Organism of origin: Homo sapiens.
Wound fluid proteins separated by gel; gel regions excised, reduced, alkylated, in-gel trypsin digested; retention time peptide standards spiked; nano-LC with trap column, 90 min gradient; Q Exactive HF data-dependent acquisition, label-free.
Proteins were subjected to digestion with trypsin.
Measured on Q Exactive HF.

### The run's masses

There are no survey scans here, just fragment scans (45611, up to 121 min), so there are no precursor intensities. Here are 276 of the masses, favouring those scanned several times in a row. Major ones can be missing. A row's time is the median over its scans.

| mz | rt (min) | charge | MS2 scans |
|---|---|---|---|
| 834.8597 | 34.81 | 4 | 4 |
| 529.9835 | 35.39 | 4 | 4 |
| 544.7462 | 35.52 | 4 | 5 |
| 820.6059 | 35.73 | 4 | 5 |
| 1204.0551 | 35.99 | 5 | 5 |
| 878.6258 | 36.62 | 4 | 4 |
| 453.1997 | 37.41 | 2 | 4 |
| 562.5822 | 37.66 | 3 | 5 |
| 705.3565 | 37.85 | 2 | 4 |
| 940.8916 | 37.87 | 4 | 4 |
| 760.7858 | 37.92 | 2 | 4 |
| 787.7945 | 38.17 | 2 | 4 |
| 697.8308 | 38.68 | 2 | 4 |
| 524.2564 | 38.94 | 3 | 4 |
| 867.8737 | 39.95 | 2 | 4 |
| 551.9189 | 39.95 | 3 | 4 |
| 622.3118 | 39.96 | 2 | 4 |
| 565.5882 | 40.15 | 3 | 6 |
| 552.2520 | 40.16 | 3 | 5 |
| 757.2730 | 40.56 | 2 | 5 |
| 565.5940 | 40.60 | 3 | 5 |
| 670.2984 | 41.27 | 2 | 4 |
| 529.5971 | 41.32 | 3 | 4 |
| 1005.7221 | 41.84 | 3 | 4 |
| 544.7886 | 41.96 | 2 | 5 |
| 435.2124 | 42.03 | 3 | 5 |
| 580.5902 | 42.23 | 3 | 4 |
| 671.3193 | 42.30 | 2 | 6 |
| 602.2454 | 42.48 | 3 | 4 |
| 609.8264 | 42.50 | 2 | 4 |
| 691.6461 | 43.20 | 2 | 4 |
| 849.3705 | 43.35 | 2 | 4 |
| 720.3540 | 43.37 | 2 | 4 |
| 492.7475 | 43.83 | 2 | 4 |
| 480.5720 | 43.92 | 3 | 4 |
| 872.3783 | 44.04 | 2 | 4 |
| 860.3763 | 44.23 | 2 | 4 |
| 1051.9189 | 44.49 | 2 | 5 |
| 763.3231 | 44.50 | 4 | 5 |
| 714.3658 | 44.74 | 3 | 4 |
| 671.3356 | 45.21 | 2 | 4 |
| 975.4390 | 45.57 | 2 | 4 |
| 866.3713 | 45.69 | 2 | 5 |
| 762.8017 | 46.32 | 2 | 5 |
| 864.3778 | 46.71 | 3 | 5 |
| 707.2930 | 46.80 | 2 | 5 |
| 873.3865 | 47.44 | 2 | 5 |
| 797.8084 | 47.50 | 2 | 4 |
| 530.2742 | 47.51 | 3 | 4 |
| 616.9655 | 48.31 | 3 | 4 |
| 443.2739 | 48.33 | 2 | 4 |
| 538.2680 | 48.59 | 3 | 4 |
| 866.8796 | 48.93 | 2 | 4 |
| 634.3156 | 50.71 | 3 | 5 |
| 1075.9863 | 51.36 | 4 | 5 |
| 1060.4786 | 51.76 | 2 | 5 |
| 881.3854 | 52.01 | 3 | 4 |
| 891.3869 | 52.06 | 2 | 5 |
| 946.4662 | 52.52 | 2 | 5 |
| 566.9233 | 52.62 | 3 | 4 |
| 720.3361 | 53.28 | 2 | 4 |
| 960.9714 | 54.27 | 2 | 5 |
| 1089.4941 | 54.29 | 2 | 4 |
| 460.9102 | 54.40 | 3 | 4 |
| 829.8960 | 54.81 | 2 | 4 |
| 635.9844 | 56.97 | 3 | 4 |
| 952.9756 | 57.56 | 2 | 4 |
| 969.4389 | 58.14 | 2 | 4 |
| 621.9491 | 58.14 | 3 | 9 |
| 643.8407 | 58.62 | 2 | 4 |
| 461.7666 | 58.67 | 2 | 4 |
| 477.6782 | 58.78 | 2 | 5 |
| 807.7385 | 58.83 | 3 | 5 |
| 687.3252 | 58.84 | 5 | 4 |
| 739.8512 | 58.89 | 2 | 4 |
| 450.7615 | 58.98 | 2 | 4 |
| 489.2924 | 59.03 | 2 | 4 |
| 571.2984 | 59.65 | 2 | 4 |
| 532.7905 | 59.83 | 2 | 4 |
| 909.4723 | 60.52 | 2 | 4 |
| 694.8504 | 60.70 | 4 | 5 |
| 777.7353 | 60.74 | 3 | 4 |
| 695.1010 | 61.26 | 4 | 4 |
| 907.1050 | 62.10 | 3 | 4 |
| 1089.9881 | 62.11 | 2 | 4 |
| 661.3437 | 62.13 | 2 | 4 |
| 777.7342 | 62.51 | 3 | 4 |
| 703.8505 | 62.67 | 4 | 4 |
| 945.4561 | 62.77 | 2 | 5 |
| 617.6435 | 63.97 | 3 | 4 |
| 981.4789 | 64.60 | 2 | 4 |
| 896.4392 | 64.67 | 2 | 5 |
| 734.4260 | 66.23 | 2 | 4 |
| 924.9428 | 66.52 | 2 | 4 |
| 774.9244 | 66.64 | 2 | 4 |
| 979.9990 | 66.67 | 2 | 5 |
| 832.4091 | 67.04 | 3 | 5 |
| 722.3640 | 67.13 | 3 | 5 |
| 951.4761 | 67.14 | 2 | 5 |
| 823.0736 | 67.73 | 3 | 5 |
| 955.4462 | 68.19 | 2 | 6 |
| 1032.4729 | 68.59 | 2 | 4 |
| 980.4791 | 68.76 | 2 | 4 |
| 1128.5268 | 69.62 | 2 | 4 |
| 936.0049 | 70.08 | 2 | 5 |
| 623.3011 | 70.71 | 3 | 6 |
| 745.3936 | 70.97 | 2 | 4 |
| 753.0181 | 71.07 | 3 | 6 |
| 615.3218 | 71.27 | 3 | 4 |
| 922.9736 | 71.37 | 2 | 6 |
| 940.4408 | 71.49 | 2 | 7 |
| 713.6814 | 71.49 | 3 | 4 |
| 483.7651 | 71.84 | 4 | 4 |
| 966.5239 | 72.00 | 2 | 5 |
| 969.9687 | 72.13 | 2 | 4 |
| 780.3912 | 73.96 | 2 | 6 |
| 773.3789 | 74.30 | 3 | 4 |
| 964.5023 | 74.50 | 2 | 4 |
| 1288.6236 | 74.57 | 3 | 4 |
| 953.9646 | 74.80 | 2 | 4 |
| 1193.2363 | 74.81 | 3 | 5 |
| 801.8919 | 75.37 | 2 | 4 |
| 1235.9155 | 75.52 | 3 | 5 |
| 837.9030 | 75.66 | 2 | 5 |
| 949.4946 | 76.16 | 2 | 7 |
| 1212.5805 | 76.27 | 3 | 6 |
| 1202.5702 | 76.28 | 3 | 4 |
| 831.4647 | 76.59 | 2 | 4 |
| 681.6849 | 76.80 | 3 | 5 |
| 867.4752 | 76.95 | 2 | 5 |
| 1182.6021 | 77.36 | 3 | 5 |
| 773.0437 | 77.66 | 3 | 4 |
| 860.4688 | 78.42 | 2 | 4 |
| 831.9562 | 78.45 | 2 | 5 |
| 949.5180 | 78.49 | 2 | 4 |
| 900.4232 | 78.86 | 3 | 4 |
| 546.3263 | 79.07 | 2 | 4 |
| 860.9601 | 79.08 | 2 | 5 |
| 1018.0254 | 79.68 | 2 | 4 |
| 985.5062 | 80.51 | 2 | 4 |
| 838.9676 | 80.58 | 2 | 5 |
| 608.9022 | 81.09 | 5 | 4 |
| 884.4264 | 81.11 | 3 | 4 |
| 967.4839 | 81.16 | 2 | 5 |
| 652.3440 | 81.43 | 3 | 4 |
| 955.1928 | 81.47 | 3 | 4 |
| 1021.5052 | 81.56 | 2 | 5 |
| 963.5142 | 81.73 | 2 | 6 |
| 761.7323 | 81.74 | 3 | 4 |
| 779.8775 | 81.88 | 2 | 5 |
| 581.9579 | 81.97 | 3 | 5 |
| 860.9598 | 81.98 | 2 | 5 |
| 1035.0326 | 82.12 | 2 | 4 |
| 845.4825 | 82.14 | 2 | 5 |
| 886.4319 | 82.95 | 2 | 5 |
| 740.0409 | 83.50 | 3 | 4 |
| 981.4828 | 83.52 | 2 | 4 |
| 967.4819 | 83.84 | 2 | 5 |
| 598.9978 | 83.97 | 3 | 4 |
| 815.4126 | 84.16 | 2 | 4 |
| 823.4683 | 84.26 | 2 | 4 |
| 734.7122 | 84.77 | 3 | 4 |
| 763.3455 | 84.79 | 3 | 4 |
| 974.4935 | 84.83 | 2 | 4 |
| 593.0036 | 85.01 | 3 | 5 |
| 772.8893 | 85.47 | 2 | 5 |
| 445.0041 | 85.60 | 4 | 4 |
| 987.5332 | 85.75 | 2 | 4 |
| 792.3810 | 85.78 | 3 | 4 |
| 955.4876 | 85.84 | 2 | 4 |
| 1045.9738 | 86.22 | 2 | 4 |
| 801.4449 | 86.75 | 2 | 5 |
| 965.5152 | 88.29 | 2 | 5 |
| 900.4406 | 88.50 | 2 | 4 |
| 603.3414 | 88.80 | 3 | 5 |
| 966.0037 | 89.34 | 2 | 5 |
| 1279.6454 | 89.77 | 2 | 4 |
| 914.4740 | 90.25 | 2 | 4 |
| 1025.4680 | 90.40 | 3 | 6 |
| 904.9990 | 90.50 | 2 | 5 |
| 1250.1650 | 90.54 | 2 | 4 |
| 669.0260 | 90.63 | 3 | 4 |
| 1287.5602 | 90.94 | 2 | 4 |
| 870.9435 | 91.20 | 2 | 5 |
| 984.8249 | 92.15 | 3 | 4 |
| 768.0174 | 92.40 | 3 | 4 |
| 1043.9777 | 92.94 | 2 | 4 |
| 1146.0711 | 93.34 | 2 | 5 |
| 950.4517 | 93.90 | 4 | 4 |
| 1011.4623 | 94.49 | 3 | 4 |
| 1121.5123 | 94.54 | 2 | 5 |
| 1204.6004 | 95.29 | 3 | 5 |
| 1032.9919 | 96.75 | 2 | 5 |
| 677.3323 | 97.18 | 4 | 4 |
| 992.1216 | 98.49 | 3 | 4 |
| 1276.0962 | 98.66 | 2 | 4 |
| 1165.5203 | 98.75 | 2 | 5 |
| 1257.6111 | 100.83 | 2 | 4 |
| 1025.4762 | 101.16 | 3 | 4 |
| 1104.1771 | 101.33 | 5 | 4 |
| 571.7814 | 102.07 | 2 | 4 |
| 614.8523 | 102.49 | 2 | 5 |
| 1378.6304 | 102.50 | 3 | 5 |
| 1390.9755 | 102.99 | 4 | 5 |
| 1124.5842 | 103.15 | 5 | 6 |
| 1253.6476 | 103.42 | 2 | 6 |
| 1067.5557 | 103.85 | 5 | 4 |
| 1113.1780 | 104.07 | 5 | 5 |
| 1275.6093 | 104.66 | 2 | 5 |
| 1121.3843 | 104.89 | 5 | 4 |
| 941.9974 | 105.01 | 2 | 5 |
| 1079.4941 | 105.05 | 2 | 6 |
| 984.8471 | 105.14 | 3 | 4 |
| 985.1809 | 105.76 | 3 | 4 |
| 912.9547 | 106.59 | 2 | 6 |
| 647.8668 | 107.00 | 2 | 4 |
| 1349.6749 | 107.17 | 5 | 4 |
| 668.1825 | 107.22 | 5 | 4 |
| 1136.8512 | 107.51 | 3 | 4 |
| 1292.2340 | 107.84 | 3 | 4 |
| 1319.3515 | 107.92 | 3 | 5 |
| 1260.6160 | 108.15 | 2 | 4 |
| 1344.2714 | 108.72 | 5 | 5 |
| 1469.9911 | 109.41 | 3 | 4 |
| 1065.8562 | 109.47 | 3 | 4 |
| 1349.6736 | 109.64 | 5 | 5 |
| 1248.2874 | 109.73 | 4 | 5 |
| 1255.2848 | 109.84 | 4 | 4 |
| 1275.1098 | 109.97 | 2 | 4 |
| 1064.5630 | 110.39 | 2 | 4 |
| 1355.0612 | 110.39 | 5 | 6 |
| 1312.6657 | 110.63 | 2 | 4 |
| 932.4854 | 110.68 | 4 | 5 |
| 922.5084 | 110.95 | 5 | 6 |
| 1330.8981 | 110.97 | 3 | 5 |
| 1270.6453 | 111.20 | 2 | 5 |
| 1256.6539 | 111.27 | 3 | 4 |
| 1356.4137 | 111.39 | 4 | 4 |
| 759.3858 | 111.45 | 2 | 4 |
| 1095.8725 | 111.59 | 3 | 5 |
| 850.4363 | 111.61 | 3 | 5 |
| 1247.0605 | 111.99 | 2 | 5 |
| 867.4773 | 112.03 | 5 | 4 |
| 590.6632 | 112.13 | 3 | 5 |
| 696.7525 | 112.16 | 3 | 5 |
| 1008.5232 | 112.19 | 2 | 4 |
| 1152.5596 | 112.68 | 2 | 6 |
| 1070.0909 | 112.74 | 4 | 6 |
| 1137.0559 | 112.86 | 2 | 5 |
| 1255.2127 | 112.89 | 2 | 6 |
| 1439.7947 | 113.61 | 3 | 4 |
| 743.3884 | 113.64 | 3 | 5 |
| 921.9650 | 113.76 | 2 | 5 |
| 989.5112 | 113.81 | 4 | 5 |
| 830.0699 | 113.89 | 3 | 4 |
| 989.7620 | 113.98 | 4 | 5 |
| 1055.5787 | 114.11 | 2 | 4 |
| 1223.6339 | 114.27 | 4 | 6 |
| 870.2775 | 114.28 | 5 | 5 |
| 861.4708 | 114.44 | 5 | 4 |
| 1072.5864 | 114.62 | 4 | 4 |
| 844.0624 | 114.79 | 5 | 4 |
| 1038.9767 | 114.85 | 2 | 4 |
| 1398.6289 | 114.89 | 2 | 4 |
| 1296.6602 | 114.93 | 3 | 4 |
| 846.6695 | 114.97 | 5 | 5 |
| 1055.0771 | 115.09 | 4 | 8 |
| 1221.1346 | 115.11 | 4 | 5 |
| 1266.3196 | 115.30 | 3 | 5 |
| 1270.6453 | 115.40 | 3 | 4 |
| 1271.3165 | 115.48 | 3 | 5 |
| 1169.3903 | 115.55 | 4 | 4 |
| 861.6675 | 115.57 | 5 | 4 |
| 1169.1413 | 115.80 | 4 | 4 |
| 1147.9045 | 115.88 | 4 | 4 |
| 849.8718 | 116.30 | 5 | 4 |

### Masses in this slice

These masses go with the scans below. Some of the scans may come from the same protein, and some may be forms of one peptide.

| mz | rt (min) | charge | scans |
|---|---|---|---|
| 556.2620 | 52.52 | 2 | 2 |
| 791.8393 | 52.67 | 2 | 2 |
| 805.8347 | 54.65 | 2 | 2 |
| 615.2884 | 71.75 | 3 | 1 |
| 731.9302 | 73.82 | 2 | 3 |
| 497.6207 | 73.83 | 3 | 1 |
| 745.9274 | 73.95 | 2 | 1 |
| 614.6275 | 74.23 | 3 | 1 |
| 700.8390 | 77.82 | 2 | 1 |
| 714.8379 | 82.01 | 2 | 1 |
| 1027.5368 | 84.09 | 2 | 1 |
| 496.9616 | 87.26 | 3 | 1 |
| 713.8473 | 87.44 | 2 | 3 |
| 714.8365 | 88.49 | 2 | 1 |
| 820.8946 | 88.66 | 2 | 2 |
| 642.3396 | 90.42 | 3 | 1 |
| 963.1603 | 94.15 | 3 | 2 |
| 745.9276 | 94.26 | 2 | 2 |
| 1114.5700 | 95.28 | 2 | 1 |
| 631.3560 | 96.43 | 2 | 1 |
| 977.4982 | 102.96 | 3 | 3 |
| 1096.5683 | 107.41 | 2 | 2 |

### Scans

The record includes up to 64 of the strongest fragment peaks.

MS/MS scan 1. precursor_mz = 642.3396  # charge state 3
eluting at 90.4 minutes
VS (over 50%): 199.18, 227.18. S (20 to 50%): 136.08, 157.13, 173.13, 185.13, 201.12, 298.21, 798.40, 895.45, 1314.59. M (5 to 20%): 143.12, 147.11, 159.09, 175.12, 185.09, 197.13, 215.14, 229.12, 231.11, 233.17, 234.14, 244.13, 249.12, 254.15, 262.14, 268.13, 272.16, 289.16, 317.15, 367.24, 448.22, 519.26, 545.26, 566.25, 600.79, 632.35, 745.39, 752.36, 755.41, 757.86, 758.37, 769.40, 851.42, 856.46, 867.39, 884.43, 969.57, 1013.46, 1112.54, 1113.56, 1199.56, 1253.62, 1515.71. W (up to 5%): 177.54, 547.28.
ID: LIALSIDSVEDHLAWS[+27.9949]K
Confidence: probable
Alternative assignments: n/a
Source protein: Peroxiredoxin-6 (PRDX6, P30041)
Assigned peaks: 147.11 = y(1); 157.13 = int IA-CO; 159.09 = immonium W; 173.13 = int LS-CO; 185.13 = int IA; 199.18 = a(2); 201.12 = int LS; 227.18 = b(2); 229.12 = int ID; 244.13 = y(2)-H2O; 254.15 = int ALS-H2O; 262.14 = y(2); 272.16 = int ALS; 298.21 = b(3); 448.22 = y(3); 519.26 = y(4); 632.35 = y(5); 757.86 = y(13)^2+; 758.37 = y(13)^2+ isotope; 769.40 = y(6); 867.39 = y(7)-NH3; 884.43 = y(7); 1013.46 = y(8); 1112.54 = y(9); 1199.56 = y(10); 1314.59 = y(11)

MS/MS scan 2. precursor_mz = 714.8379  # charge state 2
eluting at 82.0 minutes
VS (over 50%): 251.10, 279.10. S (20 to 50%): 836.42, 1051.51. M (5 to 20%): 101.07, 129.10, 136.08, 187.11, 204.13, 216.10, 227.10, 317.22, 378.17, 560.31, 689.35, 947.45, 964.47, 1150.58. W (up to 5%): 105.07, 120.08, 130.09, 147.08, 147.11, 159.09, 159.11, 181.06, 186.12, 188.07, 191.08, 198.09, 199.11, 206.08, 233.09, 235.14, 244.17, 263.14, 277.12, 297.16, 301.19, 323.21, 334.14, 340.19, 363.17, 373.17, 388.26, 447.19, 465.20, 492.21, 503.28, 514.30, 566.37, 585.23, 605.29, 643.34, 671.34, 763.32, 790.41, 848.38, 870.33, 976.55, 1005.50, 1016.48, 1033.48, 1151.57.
ID: DYVSQFEGS[+27.9949]ALGK
Confidence: probable
Alternative assignments: n/a
Source protein: Apolipoprotein A-I (APOA1, P02647)
Assigned peaks: 101.07 = immonium Q; 120.08 = immonium F; 129.10 = y(1)-H2O; 130.09 = y(1)-NH3; 136.08 = immonium Y; 147.11 = y(1); 186.12 = y(2)-H2O; 187.11 = y(2)-NH3; 198.09 = int SQ-H2O; 204.13 = y(2); 216.10 = int SQ; 235.14 = int YV-CO; 251.10 = a(2); 263.14 = int YV; 277.12 = int FE; 279.10 = b(2); 317.22 = y(3); 334.14 = int FEG; 363.17 = int SQF; 378.17 = b(3); 388.26 = y(4); 447.19 = b(4)-H2O; 465.20 = b(4); 492.21 = int SQFE; 503.28 = y(5); 560.31 = y(6); 671.34 = y(7)-H2O; 689.35 = y(7); 836.42 = y(8); 947.45 = y(9)-NH3; 964.47 = y(9); 1051.51 = y(10); 1150.58 = y(11)

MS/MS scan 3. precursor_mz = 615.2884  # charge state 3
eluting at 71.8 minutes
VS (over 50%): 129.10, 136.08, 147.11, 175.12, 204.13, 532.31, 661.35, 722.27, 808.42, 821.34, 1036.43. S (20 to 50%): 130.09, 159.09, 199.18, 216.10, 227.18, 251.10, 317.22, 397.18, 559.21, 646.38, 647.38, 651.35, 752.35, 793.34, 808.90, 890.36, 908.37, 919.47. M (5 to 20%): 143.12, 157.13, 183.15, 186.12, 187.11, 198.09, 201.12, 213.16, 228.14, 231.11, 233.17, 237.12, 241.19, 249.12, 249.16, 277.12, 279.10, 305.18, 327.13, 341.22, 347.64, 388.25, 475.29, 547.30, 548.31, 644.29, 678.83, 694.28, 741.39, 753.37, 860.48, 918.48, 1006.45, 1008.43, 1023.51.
Against scan 2, the neutral mass is about 415.18 Da heavier. Shared peaks include scan 2's y(1), y(2), y(3) and y(4).
ID: DS[+27.9949]GRDYVSQFEGSALGK
Confidence: uncertain
Alternative assignments: [+27.9949]-DSGRDYVSQFEGSALGK - outside chance
Same sequence; the site is what is uncertain.
Source protein: Apolipoprotein A-I (APOA1, P02647)
Assigned peaks, taking the likeliest candidate: 129.10 = y(1)-H2O; 130.09 = y(1)-NH3; 136.08 = immonium Y; 147.11 = y(1); 186.12 = y(2)-H2O; 187.11 = y(2)-NH3; 198.09 = int SQ-H2O; 204.13 = y(2); 216.10 = int SQ; 249.12 = int FE-CO; 251.10 = int DY-CO; 277.12 = int FE; 279.10 = int DY; 317.22 = y(3); 388.25 = y(4); 475.29 = y(5); 532.31 = y(6); 559.21 = b(5); 661.35 = y(7); 694.28 = a(6); 722.27 = b(6); 808.42 = y(8); 821.34 = b(7); 890.36 = b(8)-H2O; 908.37 = b(8); 1008.43 = a(9); 1023.51 = y(10); 1036.43 = b(9)

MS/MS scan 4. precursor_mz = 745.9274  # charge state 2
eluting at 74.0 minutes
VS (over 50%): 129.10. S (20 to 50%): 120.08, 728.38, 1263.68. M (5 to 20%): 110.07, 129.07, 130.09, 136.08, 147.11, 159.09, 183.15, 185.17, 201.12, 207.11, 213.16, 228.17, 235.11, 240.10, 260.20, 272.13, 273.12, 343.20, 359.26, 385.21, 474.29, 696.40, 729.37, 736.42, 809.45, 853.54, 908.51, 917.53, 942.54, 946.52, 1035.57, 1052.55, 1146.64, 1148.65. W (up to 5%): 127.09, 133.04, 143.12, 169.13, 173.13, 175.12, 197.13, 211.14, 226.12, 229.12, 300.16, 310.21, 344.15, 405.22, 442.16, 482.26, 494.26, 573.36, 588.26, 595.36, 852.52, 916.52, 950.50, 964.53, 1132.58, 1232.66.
ID: VKDLAT[+27.9949]VYVDVLK
Confidence: probable
Alternative assignments: n/a
Source protein: Apolipoprotein A-I (APOA1, P02647)
Assigned peaks: 129.10 = y(1)-H2O; 130.09 = y(1)-NH3; 136.08 = immonium Y; 147.11 = y(1); 211.14 = b(2)-NH3; 228.17 = b(2); 260.20 = y(2); 300.16 = int DLA; 343.20 = b(3); 359.26 = y(3); 474.29 = y(4); 573.36 = y(5); 696.40 = y(12)^2+; 736.42 = y(6); 946.52 = y(8)-H2O; 964.53 = y(8); 1035.57 = y(9); 1132.58 = b(10); 1148.65 = y(10); 1263.68 = y(11)

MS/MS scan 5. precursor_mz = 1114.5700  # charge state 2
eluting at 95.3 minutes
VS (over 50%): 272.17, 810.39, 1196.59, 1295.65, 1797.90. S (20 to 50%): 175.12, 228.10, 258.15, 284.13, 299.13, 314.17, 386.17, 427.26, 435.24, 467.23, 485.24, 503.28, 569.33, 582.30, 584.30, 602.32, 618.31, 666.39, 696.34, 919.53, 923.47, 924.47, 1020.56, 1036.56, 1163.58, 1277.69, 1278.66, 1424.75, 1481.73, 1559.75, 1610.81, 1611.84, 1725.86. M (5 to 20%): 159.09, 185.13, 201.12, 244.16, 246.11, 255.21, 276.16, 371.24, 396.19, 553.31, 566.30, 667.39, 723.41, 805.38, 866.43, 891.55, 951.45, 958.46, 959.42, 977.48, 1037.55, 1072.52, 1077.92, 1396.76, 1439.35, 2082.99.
ID: unidentified

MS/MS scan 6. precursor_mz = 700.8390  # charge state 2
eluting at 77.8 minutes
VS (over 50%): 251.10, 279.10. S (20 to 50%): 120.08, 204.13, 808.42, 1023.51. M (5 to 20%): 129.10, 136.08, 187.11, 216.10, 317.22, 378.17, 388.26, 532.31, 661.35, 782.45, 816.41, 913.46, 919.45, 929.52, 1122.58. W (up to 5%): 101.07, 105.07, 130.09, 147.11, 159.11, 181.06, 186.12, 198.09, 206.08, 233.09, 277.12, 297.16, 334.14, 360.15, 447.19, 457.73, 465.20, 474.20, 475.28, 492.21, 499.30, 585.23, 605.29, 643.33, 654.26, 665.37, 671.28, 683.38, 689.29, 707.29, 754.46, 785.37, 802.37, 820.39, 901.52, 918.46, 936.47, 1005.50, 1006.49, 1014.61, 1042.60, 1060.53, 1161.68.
Compared with scan 2, this peptide measures about 28.00 Da lighter. Shared peaks include that scan's b(2), b(3), b(4), y(1), y(2), y(3) and y(4). Moved by the same mass: that scan's y(5) to 475.28, y(6) to 532.31, y(7) to 661.35, y(8) to 808.42, y(9) to 936.47.
ID: DYVSQFEGSALGK
Confidence: secure
Alternative assignments: n/a
Source protein: Apolipoprotein A-I (APOA1, P02647)
Assigned peaks: 101.07 = immonium Q; 120.08 = immonium F; 129.10 = y(1)-H2O; 130.09 = y(1)-NH3; 136.08 = immonium Y; 147.11 = y(1); 186.12 = y(2)-H2O; 187.11 = y(2)-NH3; 198.09 = int SQ-H2O; 204.13 = y(2); 216.10 = int SQ; 251.10 = a(2); 277.12 = int FE; 279.10 = b(2); 317.22 = y(3); 334.14 = int FEG; 360.15 = b(3)-H2O; 378.17 = b(3); 388.26 = y(4); 447.19 = b(4)-H2O; 465.20 = b(4); 475.28 = y(5); 492.21 = int SQFE; 532.31 = y(6); 661.35 = y(7); 808.42 = y(8); 918.46 = y(9)-H2O; 919.45 = y(9)-NH3; 936.47 = y(9); 1005.50 = y(10)-H2O; 1006.49 = y(10)-NH3; 1023.51 = y(10); 1122.58 = y(11)
Probably co-isolated: RTVAAPSVFIFPPSDEQLK, 3+, precursor 701.38. Ions: 499.30 = b(5); 683.38 = b(7); 782.45 = b(8); 816.41 = y(7); 913.46 = y(8); 929.52 = b(9); 1042.60 = b(10); 1060.53 = y(9)

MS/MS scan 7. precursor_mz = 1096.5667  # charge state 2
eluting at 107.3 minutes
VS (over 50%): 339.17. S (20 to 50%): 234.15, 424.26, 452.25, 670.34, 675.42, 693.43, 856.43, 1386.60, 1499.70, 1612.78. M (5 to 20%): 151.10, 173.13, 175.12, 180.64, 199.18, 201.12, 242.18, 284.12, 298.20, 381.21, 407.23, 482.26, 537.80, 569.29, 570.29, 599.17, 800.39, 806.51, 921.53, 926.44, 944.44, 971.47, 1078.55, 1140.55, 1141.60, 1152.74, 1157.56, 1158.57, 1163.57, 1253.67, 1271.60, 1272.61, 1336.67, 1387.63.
ID: [-17.0265]-QLNLKLLDNWDSVTSTFSK
Confidence: secure
Alternative assignments: n/a
Source protein: Apolipoprotein A-I (APOA1, P02647)
Assigned peaks: 173.13 = int VT-CO; 201.12 = int VT; 234.15 = y(2); 242.18 = int LK; 339.17 = b(3); 381.21 = y(3); 424.26 = a(4); 452.25 = b(4); 482.26 = y(4); 569.29 = y(5); 670.34 = y(6); 675.42 = b(6)-H2O; 693.43 = b(6); 806.51 = b(7); 856.43 = y(8); 921.53 = b(8); 971.47 = y(9); 1157.56 = y(10); 1158.57 = y(10) isotope; 1271.60 = y(11); 1336.67 = b(11); 1386.60 = y(12); 1499.70 = y(13); 1612.78 = y(14)

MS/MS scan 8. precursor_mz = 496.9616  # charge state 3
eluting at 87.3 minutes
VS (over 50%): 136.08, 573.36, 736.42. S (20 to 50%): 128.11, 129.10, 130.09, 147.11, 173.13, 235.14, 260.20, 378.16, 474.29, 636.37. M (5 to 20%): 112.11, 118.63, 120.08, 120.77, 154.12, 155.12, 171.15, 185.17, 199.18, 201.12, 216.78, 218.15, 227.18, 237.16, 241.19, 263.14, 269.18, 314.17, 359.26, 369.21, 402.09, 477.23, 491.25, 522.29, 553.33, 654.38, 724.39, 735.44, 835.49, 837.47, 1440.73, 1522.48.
Against scan 4, this peptide measures about 1.98 Da lighter. Recurring here: scan 4's y(1), y(2), y(3), y(4), y(5) and y(6).
ID: [+26.0157]-VKDLATVYVDVLK
Confidence: probable
Alternative assignments: n/a
Source protein: Apolipoprotein A-I (APOA1, P02647)
Assigned peaks: 129.10 = y(1)-H2O; 130.09 = y(1)-NH3; 136.08 = immonium Y; 147.11 = y(1); 173.13 = int TV-CO; 201.12 = int TV; 235.14 = int VY-CO; 237.16 = b(2)-NH3; 260.20 = y(2); 263.14 = int VY; 314.17 = int VDV; 359.26 = y(3); 369.21 = b(3); 378.16 = int YVD; 474.29 = y(4); 477.23 = int VYVD; 553.33 = b(5); 573.36 = y(5); 636.37 = b(6)-H2O; 654.38 = b(6); 735.44 = b(7)-H2O; 736.42 = y(6); 835.49 = y(7)

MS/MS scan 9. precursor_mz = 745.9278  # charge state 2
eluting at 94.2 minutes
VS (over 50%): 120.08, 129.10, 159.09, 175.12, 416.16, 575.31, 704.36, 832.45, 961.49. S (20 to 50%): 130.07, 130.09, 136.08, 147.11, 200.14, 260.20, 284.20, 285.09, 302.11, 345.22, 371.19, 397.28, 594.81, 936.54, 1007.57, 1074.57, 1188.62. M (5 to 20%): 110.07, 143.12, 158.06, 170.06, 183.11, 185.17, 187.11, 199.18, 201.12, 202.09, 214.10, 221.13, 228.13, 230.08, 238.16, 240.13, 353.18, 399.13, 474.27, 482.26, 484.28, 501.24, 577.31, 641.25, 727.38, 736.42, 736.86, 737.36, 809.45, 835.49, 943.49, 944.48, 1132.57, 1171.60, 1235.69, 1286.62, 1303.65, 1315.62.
Same precursor as scan 4, but 20 min later. A modification may sit on another residue here, which would move the fragments between the two sites. Recurring here: scan 4's b(10), y(1), y(2) and y(6).
ID: [+27.9949]-VKDLATVYVDVLK
Confidence: favoured
Alternative assignments: VK[+27.9949]DLATVYVDVLK - outside chance
Same sequence; the site is what is uncertain.
Source protein: Apolipoprotein A-I (APOA1, P02647)
Assigned peaks, taking the likeliest candidate: 129.10 = y(1)-H2O; 130.09 = y(1)-NH3; 136.08 = immonium Y; 147.11 = y(1); 238.16 = b(2)-H2O; 260.20 = y(2); 353.18 = b(3)-H2O; 371.19 = b(3); 484.28 = b(4); 736.42 = y(6); 835.49 = y(7); 936.54 = y(8); 1007.57 = y(9); 1132.57 = b(10); 1235.69 = y(11)

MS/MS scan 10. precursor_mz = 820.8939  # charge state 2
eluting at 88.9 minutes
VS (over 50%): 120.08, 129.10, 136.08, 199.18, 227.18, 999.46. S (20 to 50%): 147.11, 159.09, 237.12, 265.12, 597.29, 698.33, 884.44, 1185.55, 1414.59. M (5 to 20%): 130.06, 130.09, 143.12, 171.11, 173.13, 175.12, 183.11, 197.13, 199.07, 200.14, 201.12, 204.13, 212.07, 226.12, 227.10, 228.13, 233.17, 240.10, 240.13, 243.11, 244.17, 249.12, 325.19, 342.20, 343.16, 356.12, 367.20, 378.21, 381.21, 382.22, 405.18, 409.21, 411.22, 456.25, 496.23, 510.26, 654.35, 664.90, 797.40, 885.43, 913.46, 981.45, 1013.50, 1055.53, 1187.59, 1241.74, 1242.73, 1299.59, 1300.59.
ID: LLDNWDSVTST[+27.9949]FSK
Confidence: uncertain
Alternative assignments: LLDNWDSVTSTFS[+27.9949]K - outside chance
Same sequence; the site is what is uncertain.
Source protein: Apolipoprotein A-I (APOA1, P02647)
Assigned peaks, taking the likeliest candidate: 120.08 = immonium F; 129.10 = y(1)-H2O; 130.09 = y(1)-NH3; 147.11 = y(1); 159.09 = immonium W; 173.13 = int VT-CO; 183.11 = int VT-H2O; 199.18 = a(2); 201.12 = int VT; 227.18 = b(2); 342.20 = b(3); 343.16 = int LDN; 381.21 = y(3); 456.25 = b(4); 510.26 = y(4); 597.29 = y(5); 698.33 = y(6); 797.40 = y(7); 884.44 = y(8); 981.45 = y(9)-H2O; 999.46 = y(9); 1185.55 = y(10); 1299.59 = y(11); 1300.59 = y(11) isotope

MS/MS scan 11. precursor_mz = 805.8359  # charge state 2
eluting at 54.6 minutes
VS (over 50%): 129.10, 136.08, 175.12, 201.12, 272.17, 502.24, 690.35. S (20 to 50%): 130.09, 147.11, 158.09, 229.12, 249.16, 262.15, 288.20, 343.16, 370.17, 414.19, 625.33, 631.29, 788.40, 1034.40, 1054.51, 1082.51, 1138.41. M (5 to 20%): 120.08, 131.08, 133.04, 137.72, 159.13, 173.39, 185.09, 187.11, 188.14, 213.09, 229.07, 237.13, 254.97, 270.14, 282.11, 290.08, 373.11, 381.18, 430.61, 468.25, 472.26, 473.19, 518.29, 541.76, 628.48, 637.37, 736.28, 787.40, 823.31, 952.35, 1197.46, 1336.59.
ID: DINAYNC[+57.0215]EEPT[+27.9949]EK
Confidence: probable
Alternative assignments: n/a
Source protein: Peroxiredoxin-6 (PRDX6, P30041)
Assigned peaks: 129.10 = y(1)-H2O; 130.09 = y(1)-NH3; 133.04 = immonium C(cam); 136.08 = immonium Y; 147.11 = y(1); 201.12 = a(2); 229.12 = b(2); 343.16 = b(3); 414.19 = b(4); 502.24 = y(4); 631.29 = y(5); 1034.40 = y(8); 1197.46 = y(9)

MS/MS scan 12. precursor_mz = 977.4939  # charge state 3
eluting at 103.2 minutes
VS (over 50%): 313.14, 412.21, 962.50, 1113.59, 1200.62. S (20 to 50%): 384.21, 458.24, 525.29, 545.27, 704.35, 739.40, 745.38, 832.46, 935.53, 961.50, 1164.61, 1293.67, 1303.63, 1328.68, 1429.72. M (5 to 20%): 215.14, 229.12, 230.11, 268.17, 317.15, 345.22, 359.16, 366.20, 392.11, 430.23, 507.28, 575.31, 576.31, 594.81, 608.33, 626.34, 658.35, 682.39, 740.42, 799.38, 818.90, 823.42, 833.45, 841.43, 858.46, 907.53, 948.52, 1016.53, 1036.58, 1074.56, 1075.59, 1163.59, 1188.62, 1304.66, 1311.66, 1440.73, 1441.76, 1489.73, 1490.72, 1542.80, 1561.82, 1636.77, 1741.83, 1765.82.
ID: [+43.0058]-LREQLGPVTQEFWDNLEKETEGLR
Confidence: uncertain
Alternative assignments: n/a
Source protein: Apolipoprotein A-I (APOA1, P02647), if the peptide is right
Assigned peaks: 268.17 = int LGP; 345.22 = y(3); 359.16 = int TQE; 575.31 = y(5); 594.81 = y(10)^2+; 704.35 = y(6); 740.42 = b(6); 745.38 = y(12)^2+; 818.90 = y(13)^2+; 832.46 = y(7); 961.50 = y(8); 1074.56 = y(9); 1188.62 = y(10); 1303.63 = y(11); 1441.76 = b(12); 1489.73 = y(12); 1636.77 = y(13); 1765.82 = y(14)

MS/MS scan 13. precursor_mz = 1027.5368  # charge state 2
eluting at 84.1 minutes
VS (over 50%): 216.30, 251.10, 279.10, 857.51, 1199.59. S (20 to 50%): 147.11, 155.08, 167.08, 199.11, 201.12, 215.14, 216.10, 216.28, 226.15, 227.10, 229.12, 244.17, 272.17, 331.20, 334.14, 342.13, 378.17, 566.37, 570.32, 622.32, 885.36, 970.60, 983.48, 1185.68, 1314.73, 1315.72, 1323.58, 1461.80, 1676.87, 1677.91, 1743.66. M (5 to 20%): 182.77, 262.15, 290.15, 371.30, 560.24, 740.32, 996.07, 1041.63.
Compared with scan 6, this peptide measures about 653.40 Da heavier. Recurring here: scan 6's b(2), b(3) and y(1). Shifted by that mass: that scan's y(3) to 970.60 (y(8) here), y(4) to 1041.63 (y(9) here), y(6) to 1185.68 (y(11) here), y(7) to 1314.73 (y(12) here), y(8) to 1461.80 (y(13) here).
ID: DYVSQFEGSALGK[+57.0215]QLNLK
Confidence: favoured
Alternative assignments: n/a
Source protein: Apolipoprotein A-I (APOA1, P02647), if the peptide is right
Assigned peaks: 147.11 = y(1); 251.10 = a(2); 279.10 = b(2); 378.17 = b(3); 740.32 = b(6); 857.51 = y(7); 970.60 = y(8); 1041.63 = y(9); 1185.68 = y(11); 1314.73 = y(12); 1461.80 = y(13); 1676.87 = y(15)

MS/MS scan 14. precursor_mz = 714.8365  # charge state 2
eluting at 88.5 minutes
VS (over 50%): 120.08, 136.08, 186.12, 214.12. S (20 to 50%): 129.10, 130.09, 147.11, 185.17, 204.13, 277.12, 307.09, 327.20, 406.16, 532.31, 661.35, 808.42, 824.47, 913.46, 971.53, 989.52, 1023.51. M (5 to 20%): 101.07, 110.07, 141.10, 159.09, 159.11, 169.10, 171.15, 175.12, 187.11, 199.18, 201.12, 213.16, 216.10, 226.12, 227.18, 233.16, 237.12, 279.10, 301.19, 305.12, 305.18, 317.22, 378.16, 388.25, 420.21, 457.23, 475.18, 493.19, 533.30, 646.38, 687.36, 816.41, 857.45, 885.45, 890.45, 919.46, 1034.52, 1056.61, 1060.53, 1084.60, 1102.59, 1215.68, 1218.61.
Same precursor as scan 2, but 6 min later. A modification may sit on another residue here, which would move the fragments between the two sites. Shared peaks include scan 2's y(1), y(2), y(3) and y(4).
ID: [+27.9949]-DYVSQFEGSALGK
Confidence: probable
Alternative assignments: n/a
Source protein: Apolipoprotein A-I (APOA1, P02647)
Assigned peaks: 101.07 = immonium Q; 120.08 = immonium F; 129.10 = y(1)-H2O; 130.09 = y(1)-NH3; 136.08 = immonium Y; 147.11 = y(1); 186.12 = y(2)-H2O; 187.11 = y(2)-NH3; 204.13 = y(2); 216.10 = int GSA; 279.10 = a(2); 307.09 = b(2); 317.22 = y(3); 378.16 = a(3); 388.25 = y(4); 406.16 = b(3); 475.18 = b(4)-H2O; 493.19 = b(4); 532.31 = y(6); 661.35 = y(7); 808.42 = y(8); 919.46 = y(9)-NH3; 1023.51 = y(10)

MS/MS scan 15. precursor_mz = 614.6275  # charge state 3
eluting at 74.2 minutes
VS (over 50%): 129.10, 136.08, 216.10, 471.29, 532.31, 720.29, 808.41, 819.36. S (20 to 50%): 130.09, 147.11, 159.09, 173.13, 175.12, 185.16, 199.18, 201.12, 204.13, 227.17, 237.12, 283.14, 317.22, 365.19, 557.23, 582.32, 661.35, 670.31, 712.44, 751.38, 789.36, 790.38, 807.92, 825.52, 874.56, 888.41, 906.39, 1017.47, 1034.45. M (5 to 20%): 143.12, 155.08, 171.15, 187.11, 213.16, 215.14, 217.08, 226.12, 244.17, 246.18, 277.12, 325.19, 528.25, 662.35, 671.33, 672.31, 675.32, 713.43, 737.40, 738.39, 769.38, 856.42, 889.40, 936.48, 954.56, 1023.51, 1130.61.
Compared with scan 6, the neutral mass is about 441.20 Da heavier. The peaks in common include scan 6's y(1), y(2), y(3), y(6), y(7), y(8), y(9) and y(10). Shifted by that mass: scan 6's b(2) to 720.29 (b(6) here), b(3) to 819.36 (b(7) here), b(4) to 906.39 (b(8) here).
ID: [+26.0157]-DSGRDYVSQFEGSALGK
Confidence: favoured
Alternative assignments: n/a
Source protein: Apolipoprotein A-I (APOA1, P02647), if the peptide is right
Assigned peaks: 129.10 = y(1)-H2O; 130.09 = y(1)-NH3; 136.08 = immonium Y; 147.11 = y(1); 187.11 = y(2)-NH3; 204.13 = y(2); 216.10 = int GSA; 317.22 = y(3); 532.31 = y(6); 557.23 = b(5); 661.35 = y(7); 720.29 = b(6); 808.41 = y(8); 819.36 = b(7); 906.39 = b(8); 936.48 = y(9); 1023.51 = y(10); 1034.45 = b(9)

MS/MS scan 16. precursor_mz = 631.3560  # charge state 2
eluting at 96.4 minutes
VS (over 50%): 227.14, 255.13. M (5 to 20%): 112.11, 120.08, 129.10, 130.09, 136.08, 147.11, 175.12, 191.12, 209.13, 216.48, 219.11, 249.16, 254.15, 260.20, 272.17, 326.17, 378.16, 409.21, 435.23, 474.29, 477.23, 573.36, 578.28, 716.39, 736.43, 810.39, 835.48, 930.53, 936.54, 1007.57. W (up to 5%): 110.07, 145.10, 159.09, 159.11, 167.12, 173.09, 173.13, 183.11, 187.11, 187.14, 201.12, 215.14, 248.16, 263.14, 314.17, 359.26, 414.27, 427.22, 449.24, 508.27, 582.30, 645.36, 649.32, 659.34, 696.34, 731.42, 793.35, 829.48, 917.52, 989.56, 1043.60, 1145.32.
Against scan 8, the neutral mass is about 227.17 Da lighter. Recurring here: scan 8's y(1), y(2), y(3), y(4), y(5), y(6) and y(7). Shifted by that mass: scan 8's b(5) to 326.17 (b(3) here), b(6) to 427.22 (b(4) here).
ID: [+26.0157]-DLATVYVDVLK
Confidence: favoured
Alternative assignments: n/a
Source protein: Apolipoprotein A-I (APOA1, P02647), if the peptide is right
Assigned peaks: 129.10 = y(1)-H2O; 130.09 = y(1)-NH3; 136.08 = immonium Y; 145.10 = int AT-CO; 147.11 = y(1); 173.09 = int AT; 173.13 = int TV-CO; 183.11 = int TV-H2O; 201.12 = int TV; 227.14 = a(2); 255.13 = b(2); 260.20 = y(2); 263.14 = int VY; 314.17 = int VDV; 326.17 = b(3); 359.26 = y(3); 378.16 = int YVD; 409.21 = b(4)-H2O; 427.22 = b(4); 474.29 = y(4); 477.23 = int VYVD; 508.27 = b(5)-H2O; 573.36 = y(5); 736.43 = y(6); 835.48 = y(7); 936.54 = y(8); 989.56 = y(9)-H2O; 1007.57 = y(9)

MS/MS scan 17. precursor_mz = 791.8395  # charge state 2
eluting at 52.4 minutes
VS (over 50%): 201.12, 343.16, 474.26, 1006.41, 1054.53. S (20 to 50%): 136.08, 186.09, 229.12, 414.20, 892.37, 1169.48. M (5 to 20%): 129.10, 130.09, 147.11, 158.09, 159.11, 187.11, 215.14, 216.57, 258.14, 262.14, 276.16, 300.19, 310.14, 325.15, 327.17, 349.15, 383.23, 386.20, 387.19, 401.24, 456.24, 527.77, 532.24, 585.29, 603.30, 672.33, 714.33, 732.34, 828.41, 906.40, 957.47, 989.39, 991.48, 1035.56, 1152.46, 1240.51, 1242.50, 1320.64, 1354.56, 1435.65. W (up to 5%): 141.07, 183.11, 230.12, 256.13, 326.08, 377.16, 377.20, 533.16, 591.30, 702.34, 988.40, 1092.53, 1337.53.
Compared with scan 11, this peptide measures about 27.99 Da lighter. Shared peaks include scan 11's b(2), b(3), b(4) and y(1). Moved by the same mass: scan 11's y(4) to 474.26, y(5) to 603.30, y(8) to 1006.41, y(9) to 1169.48.
ID: DINAYNC[+57.0215]EEPTEK
Confidence: secure
Alternative assignments: n/a
Source protein: Peroxiredoxin-6 (PRDX6, P30041)
Assigned peaks: 129.10 = y(1)-H2O; 130.09 = y(1)-NH3; 136.08 = immonium Y; 147.11 = y(1); 158.09 = int NA-CO; 186.09 = int NA; 201.12 = a(2); 229.12 = b(2); 258.14 = y(2)-H2O; 276.16 = y(2); 325.15 = b(3)-H2O; 343.16 = b(3); 349.15 = int NAY; 377.20 = y(3); 386.20 = a(4); 414.20 = b(4); 456.24 = y(4)-H2O; 474.26 = y(4); 533.16 = int NC[+57.0215]EE; 603.30 = y(5); 714.33 = y(6)-H2O; 732.34 = y(6); 892.37 = y(7); 988.40 = y(8)-H2O; 989.39 = y(8)-NH3; 1006.41 = y(8); 1152.46 = y(9)-NH3; 1169.48 = y(9); 1240.51 = y(10); 1337.53 = y(11)-NH3; 1354.56 = y(11)

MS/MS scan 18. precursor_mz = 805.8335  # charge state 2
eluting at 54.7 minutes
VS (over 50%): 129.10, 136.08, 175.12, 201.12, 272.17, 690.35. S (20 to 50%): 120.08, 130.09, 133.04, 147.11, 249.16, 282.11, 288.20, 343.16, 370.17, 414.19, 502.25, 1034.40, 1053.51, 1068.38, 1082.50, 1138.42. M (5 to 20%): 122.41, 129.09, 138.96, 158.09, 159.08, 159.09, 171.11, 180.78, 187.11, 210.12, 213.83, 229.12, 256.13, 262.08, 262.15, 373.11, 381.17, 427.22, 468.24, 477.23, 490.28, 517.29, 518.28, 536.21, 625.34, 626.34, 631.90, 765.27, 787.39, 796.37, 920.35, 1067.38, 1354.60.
The same precursor as scan 11 and at about the same time. Shared peaks include that scan's b(2), b(3), b(4), y(1), y(4) and y(8).
ID: DINAYNC[+57.0215]EEPT[+27.9949]EK
Confidence: probable
Alternative assignments: n/a
Source protein: Peroxiredoxin-6 (PRDX6, P30041)
Assigned peaks: 129.10 = y(1)-H2O; 130.09 = y(1)-NH3; 133.04 = immonium C(cam); 136.08 = immonium Y; 147.11 = y(1); 201.12 = a(2); 229.12 = b(2); 343.16 = b(3); 414.19 = b(4); 502.25 = y(4); 920.35 = y(7); 1034.40 = y(8)

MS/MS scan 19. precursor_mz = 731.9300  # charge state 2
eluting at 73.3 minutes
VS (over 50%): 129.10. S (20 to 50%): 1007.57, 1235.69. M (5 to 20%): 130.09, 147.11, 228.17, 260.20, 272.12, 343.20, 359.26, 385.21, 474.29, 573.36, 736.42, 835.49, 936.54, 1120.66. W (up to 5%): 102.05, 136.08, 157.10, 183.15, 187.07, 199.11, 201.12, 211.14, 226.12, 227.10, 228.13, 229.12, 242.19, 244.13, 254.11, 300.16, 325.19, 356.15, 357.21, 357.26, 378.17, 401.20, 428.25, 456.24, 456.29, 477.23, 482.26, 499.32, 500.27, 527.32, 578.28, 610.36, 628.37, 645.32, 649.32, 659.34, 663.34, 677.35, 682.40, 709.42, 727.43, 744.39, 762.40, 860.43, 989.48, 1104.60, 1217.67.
Against scan 8, the neutral mass is about 26.02 Da lighter. Shared peaks include scan 8's y(1), y(2), y(3), y(4), y(5), y(6) and y(7). Moved by the same mass: scan 8's b(3) to 343.20, b(5) to 527.32, b(6) to 628.37.
ID: VKDLATVYVDVLK
Confidence: secure
Alternative assignments: n/a
Source protein: Apolipoprotein A-I (APOA1, P02647)
Assigned peaks: 129.10 = y(1)-H2O; 130.09 = y(1)-NH3; 136.08 = immonium Y; 147.11 = y(1); 201.12 = int TV; 211.14 = b(2)-NH3; 228.17 = b(2); 229.12 = int DL; 242.19 = y(2)-H2O; 244.13 = int KD; 260.20 = y(2); 300.16 = int DLA; 325.19 = b(3)-H2O; 343.20 = b(3); 357.21 = int KDL; 359.26 = y(3); 378.17 = int YVD; 401.20 = int DLAT; 428.25 = int KDLA; 474.29 = y(4); 477.23 = int VYVD; 499.32 = a(5); 527.32 = b(5); 573.36 = y(5); 610.36 = b(6)-H2O; 628.37 = b(6); 682.40 = y(12)^2+; 709.42 = b(7)-H2O; 727.43 = b(7); 736.42 = y(6); 835.49 = y(7); 936.54 = y(8); 1007.57 = y(9); 1104.60 = b(10); 1120.66 = y(10); 1217.67 = y(11)-H2O; 1235.69 = y(11)

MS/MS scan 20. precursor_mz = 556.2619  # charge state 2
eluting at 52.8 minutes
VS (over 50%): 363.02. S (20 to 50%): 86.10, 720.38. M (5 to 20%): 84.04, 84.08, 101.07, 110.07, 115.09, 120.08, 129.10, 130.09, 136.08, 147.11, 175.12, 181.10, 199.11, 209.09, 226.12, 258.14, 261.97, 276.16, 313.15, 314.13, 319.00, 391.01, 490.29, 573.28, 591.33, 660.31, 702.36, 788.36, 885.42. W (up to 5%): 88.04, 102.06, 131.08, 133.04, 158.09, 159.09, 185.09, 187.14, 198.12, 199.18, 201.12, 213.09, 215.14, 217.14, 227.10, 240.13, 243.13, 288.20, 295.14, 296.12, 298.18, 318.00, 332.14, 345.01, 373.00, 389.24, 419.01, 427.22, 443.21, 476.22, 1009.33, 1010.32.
ID: EPPQSPWDR
Confidence: secure
Alternative assignments: n/a
Source protein: Apolipoprotein A-I (APOA1, P02647)
Assigned peaks: 84.04 = immonium E-H2O; 88.04 = immonium D; 101.07 = immonium Q; 102.06 = a(1); 158.09 = y(1)-NH3; 159.09 = immonium W; 175.12 = y(1); 199.11 = a(2); 209.09 = b(2)-H2O; 227.10 = b(2); 443.21 = y(7)^2+; 476.22 = y(3); 573.28 = y(4); 660.31 = y(5); 788.36 = y(6); 885.42 = y(7)

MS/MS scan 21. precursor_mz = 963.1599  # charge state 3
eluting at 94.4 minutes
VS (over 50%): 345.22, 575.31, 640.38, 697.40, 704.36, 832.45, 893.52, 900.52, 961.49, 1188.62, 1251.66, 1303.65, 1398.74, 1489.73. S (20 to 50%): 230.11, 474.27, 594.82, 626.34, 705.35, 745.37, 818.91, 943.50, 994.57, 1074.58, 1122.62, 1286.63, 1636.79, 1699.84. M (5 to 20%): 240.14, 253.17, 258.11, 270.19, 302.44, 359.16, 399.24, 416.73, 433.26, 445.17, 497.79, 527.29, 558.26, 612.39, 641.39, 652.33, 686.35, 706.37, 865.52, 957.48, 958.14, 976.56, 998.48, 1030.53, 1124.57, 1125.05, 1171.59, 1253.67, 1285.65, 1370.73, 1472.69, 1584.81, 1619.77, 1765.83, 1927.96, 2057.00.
ID: LREQLGPVTQEFWDNLEKETEGLR
Confidence: secure
Alternative assignments: n/a
Source protein: Apolipoprotein A-I (APOA1, P02647)
Assigned peaks: 230.11 = int TQ; 253.17 = b(2)-NH3; 258.11 = int EQ; 270.19 = b(2); 345.22 = y(3); 359.16 = int TQE; 399.24 = b(3); 416.73 = y(7)^2+; 474.27 = y(4); 497.79 = b(9)^2+; 527.29 = b(4); 575.31 = y(5); 594.82 = y(10)^2+; 612.39 = a(5); 626.34 = b(11)^2+; 640.38 = b(5); 652.33 = y(11)^2+; 686.35 = y(6)-H2O; 697.40 = b(6); 704.36 = y(6); 745.37 = y(12)^2+; 818.91 = y(13)^2+; 832.45 = y(7); 865.52 = a(8); 893.52 = b(8); 957.48 = prec-NH3^3+; 961.49 = y(8); 976.56 = b(9)-H2O; 994.57 = b(9); 1074.58 = y(9); 1122.62 = b(10); 1171.59 = y(10)-NH3; 1188.62 = y(10); 1251.66 = b(11); 1286.63 = y(11)-NH3; 1303.65 = y(11); 1398.74 = b(12); 1472.69 = y(12)-NH3; 1489.73 = y(12); 1584.81 = b(13); 1619.77 = y(13)-NH3; 1636.79 = y(13); 1699.84 = b(14); 1765.83 = y(14)

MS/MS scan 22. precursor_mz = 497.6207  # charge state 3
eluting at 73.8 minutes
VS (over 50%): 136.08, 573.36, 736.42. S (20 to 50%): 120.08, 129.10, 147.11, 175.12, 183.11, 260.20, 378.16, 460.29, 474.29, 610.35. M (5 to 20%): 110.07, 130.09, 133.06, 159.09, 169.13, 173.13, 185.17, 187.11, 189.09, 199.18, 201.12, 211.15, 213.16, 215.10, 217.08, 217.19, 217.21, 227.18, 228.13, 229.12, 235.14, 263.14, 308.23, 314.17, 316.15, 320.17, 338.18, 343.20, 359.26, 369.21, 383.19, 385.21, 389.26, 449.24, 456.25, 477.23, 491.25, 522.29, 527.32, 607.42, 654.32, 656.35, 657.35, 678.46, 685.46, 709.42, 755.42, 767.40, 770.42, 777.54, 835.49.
Same neutral mass as scan 4, in a different charge state and at about the same time. Recurring here: that scan's b(3), y(1), y(2), y(3), y(4), y(5) and y(6).
ID: VKDLAT[+27.9949]VYVDVLK
Confidence: probable
Alternative assignments: n/a
Source protein: Apolipoprotein A-I (APOA1, P02647)
Assigned peaks: 129.10 = y(1)-H2O; 130.09 = y(1)-NH3; 136.08 = immonium Y; 147.11 = y(1); 185.17 = int VL-CO; 187.11 = int VD-CO; 201.12 = int DL-CO; 211.15 = b(2)-NH3; 213.16 = int VL; 215.10 = int VD; 229.12 = int DL; 235.14 = int VY-CO; 260.20 = y(2); 263.14 = int VY; 314.17 = int LAT[+27.9949]; 320.17 = b(6)-NH3^2+; 343.20 = b(3); 359.26 = y(3); 369.21 = b(7)-H2O^2+; 378.16 = int YVD; 474.29 = y(4); 477.23 = int VYVD; 491.25 = int T[+27.9949]VYV; 527.32 = b(5); 573.36 = y(5); 736.42 = y(6); 835.49 = y(7)

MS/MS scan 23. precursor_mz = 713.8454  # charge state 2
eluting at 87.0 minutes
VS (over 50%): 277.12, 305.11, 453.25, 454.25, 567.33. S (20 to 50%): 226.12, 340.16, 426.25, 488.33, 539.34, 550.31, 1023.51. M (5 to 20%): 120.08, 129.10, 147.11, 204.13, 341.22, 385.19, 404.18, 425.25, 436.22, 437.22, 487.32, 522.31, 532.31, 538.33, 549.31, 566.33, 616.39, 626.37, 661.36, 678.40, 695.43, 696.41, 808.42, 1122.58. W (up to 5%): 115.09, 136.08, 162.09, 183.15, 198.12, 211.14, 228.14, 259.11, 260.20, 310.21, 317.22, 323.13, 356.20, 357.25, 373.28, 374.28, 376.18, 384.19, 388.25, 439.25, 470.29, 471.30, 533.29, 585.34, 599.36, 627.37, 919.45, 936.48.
Compared with scan 6, the neutral mass is about 26.01 Da heavier. Recurring here: scan 6's y(3), y(4), y(6), y(7), y(8), y(9), y(10) and y(11). Moved by the same mass: that scan's b(2) to 305.11, b(3) to 404.18.
ID: [+26.0157]-DYVSQFEGSALGK
Confidence: favoured
Alternative assignments: n/a
Source protein: Apolipoprotein A-I (APOA1, P02647), if the peptide is right
Assigned peaks: 120.08 = immonium F; 129.10 = y(1)-H2O; 136.08 = immonium Y; 147.11 = y(1); 204.13 = y(2); 277.12 = a(2); 305.11 = b(2); 317.22 = y(3); 376.18 = a(3); 388.25 = y(4); 404.18 = b(3); 532.31 = y(6); 661.36 = y(7); 808.42 = y(8); 919.45 = y(9)-NH3; 936.48 = y(9); 1023.51 = y(10); 1122.58 = y(11)

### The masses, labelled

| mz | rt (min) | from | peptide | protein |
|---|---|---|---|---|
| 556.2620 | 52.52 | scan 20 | EPPQSPWDR | APOA1 |
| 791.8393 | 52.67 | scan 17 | DINAYNC[+57.0215]EEPTEK | PRDX6 |
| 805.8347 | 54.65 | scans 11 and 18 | DINAYNC[+57.0215]EEPT[+27.9949]EK | PRDX6 |
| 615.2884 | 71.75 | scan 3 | DS[+27.9949]GRDYVSQFEGSALGK (site uncertain) | APOA1 |
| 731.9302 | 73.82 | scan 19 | VKDLATVYVDVLK | APOA1 |
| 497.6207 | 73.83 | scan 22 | VKDLAT[+27.9949]VYVDVLK | APOA1 |
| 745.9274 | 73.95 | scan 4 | VKDLAT[+27.9949]VYVDVLK | APOA1 |
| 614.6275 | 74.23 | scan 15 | [+26.0157]-DSGRDYVSQFEGSALGK (uncertain) | APOA1, if the peptide is right |
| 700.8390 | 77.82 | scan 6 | DYVSQFEGSALGK | APOA1 |
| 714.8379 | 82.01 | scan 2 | DYVSQFEGS[+27.9949]ALGK | APOA1 |
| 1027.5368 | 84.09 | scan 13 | DYVSQFEGSALGK[+57.0215]QLNLK (uncertain) | APOA1, if the peptide is right |
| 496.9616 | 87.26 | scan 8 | [+26.0157]-VKDLATVYVDVLK | APOA1 |
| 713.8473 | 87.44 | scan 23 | [+26.0157]-DYVSQFEGSALGK (uncertain) | APOA1, if the peptide is right |
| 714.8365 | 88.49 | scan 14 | [+27.9949]-DYVSQFEGSALGK | APOA1 |
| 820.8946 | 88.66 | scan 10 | LLDNWDSVTST[+27.9949]FSK (site uncertain) | APOA1 |
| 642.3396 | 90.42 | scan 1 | LIALSIDSVEDHLAWS[+27.9949]K | PRDX6 |
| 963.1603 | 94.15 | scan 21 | LREQLGPVTQEFWDNLEKETEGLR | APOA1 |
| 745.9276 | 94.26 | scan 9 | [+27.9949]-VKDLATVYVDVLK (site uncertain) | APOA1 |
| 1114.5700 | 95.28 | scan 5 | unlabelled | - |
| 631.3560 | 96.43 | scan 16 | [+26.0157]-DLATVYVDVLK (uncertain) | APOA1, if the peptide is right |
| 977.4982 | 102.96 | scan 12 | [+43.0058]-LREQLGPVTQEFWDNLEKETEGLR (only a guess) | APOA1, if the peptide is right |
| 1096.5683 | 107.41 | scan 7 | [-17.0265]-QLNLKLLDNWDSVTSTFSK | APOA1 |

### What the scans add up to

- Scans 1, 11, 17 and 18: 2 peptides of Peroxiredoxin-6 (PRDX6, P30041). These scans cover residues 68-97 of its 224 residues.
- Scans 2, 3, 4, 6, 7, 8, 9, 10, 14, 19, 20, 21 and 22: 7 peptides of Apolipoprotein A-I (APOA1, P02647). These scans cover residues 26-107 of its 267 residues. Scans 12, 13, 15, 16 and 23 may belong here too.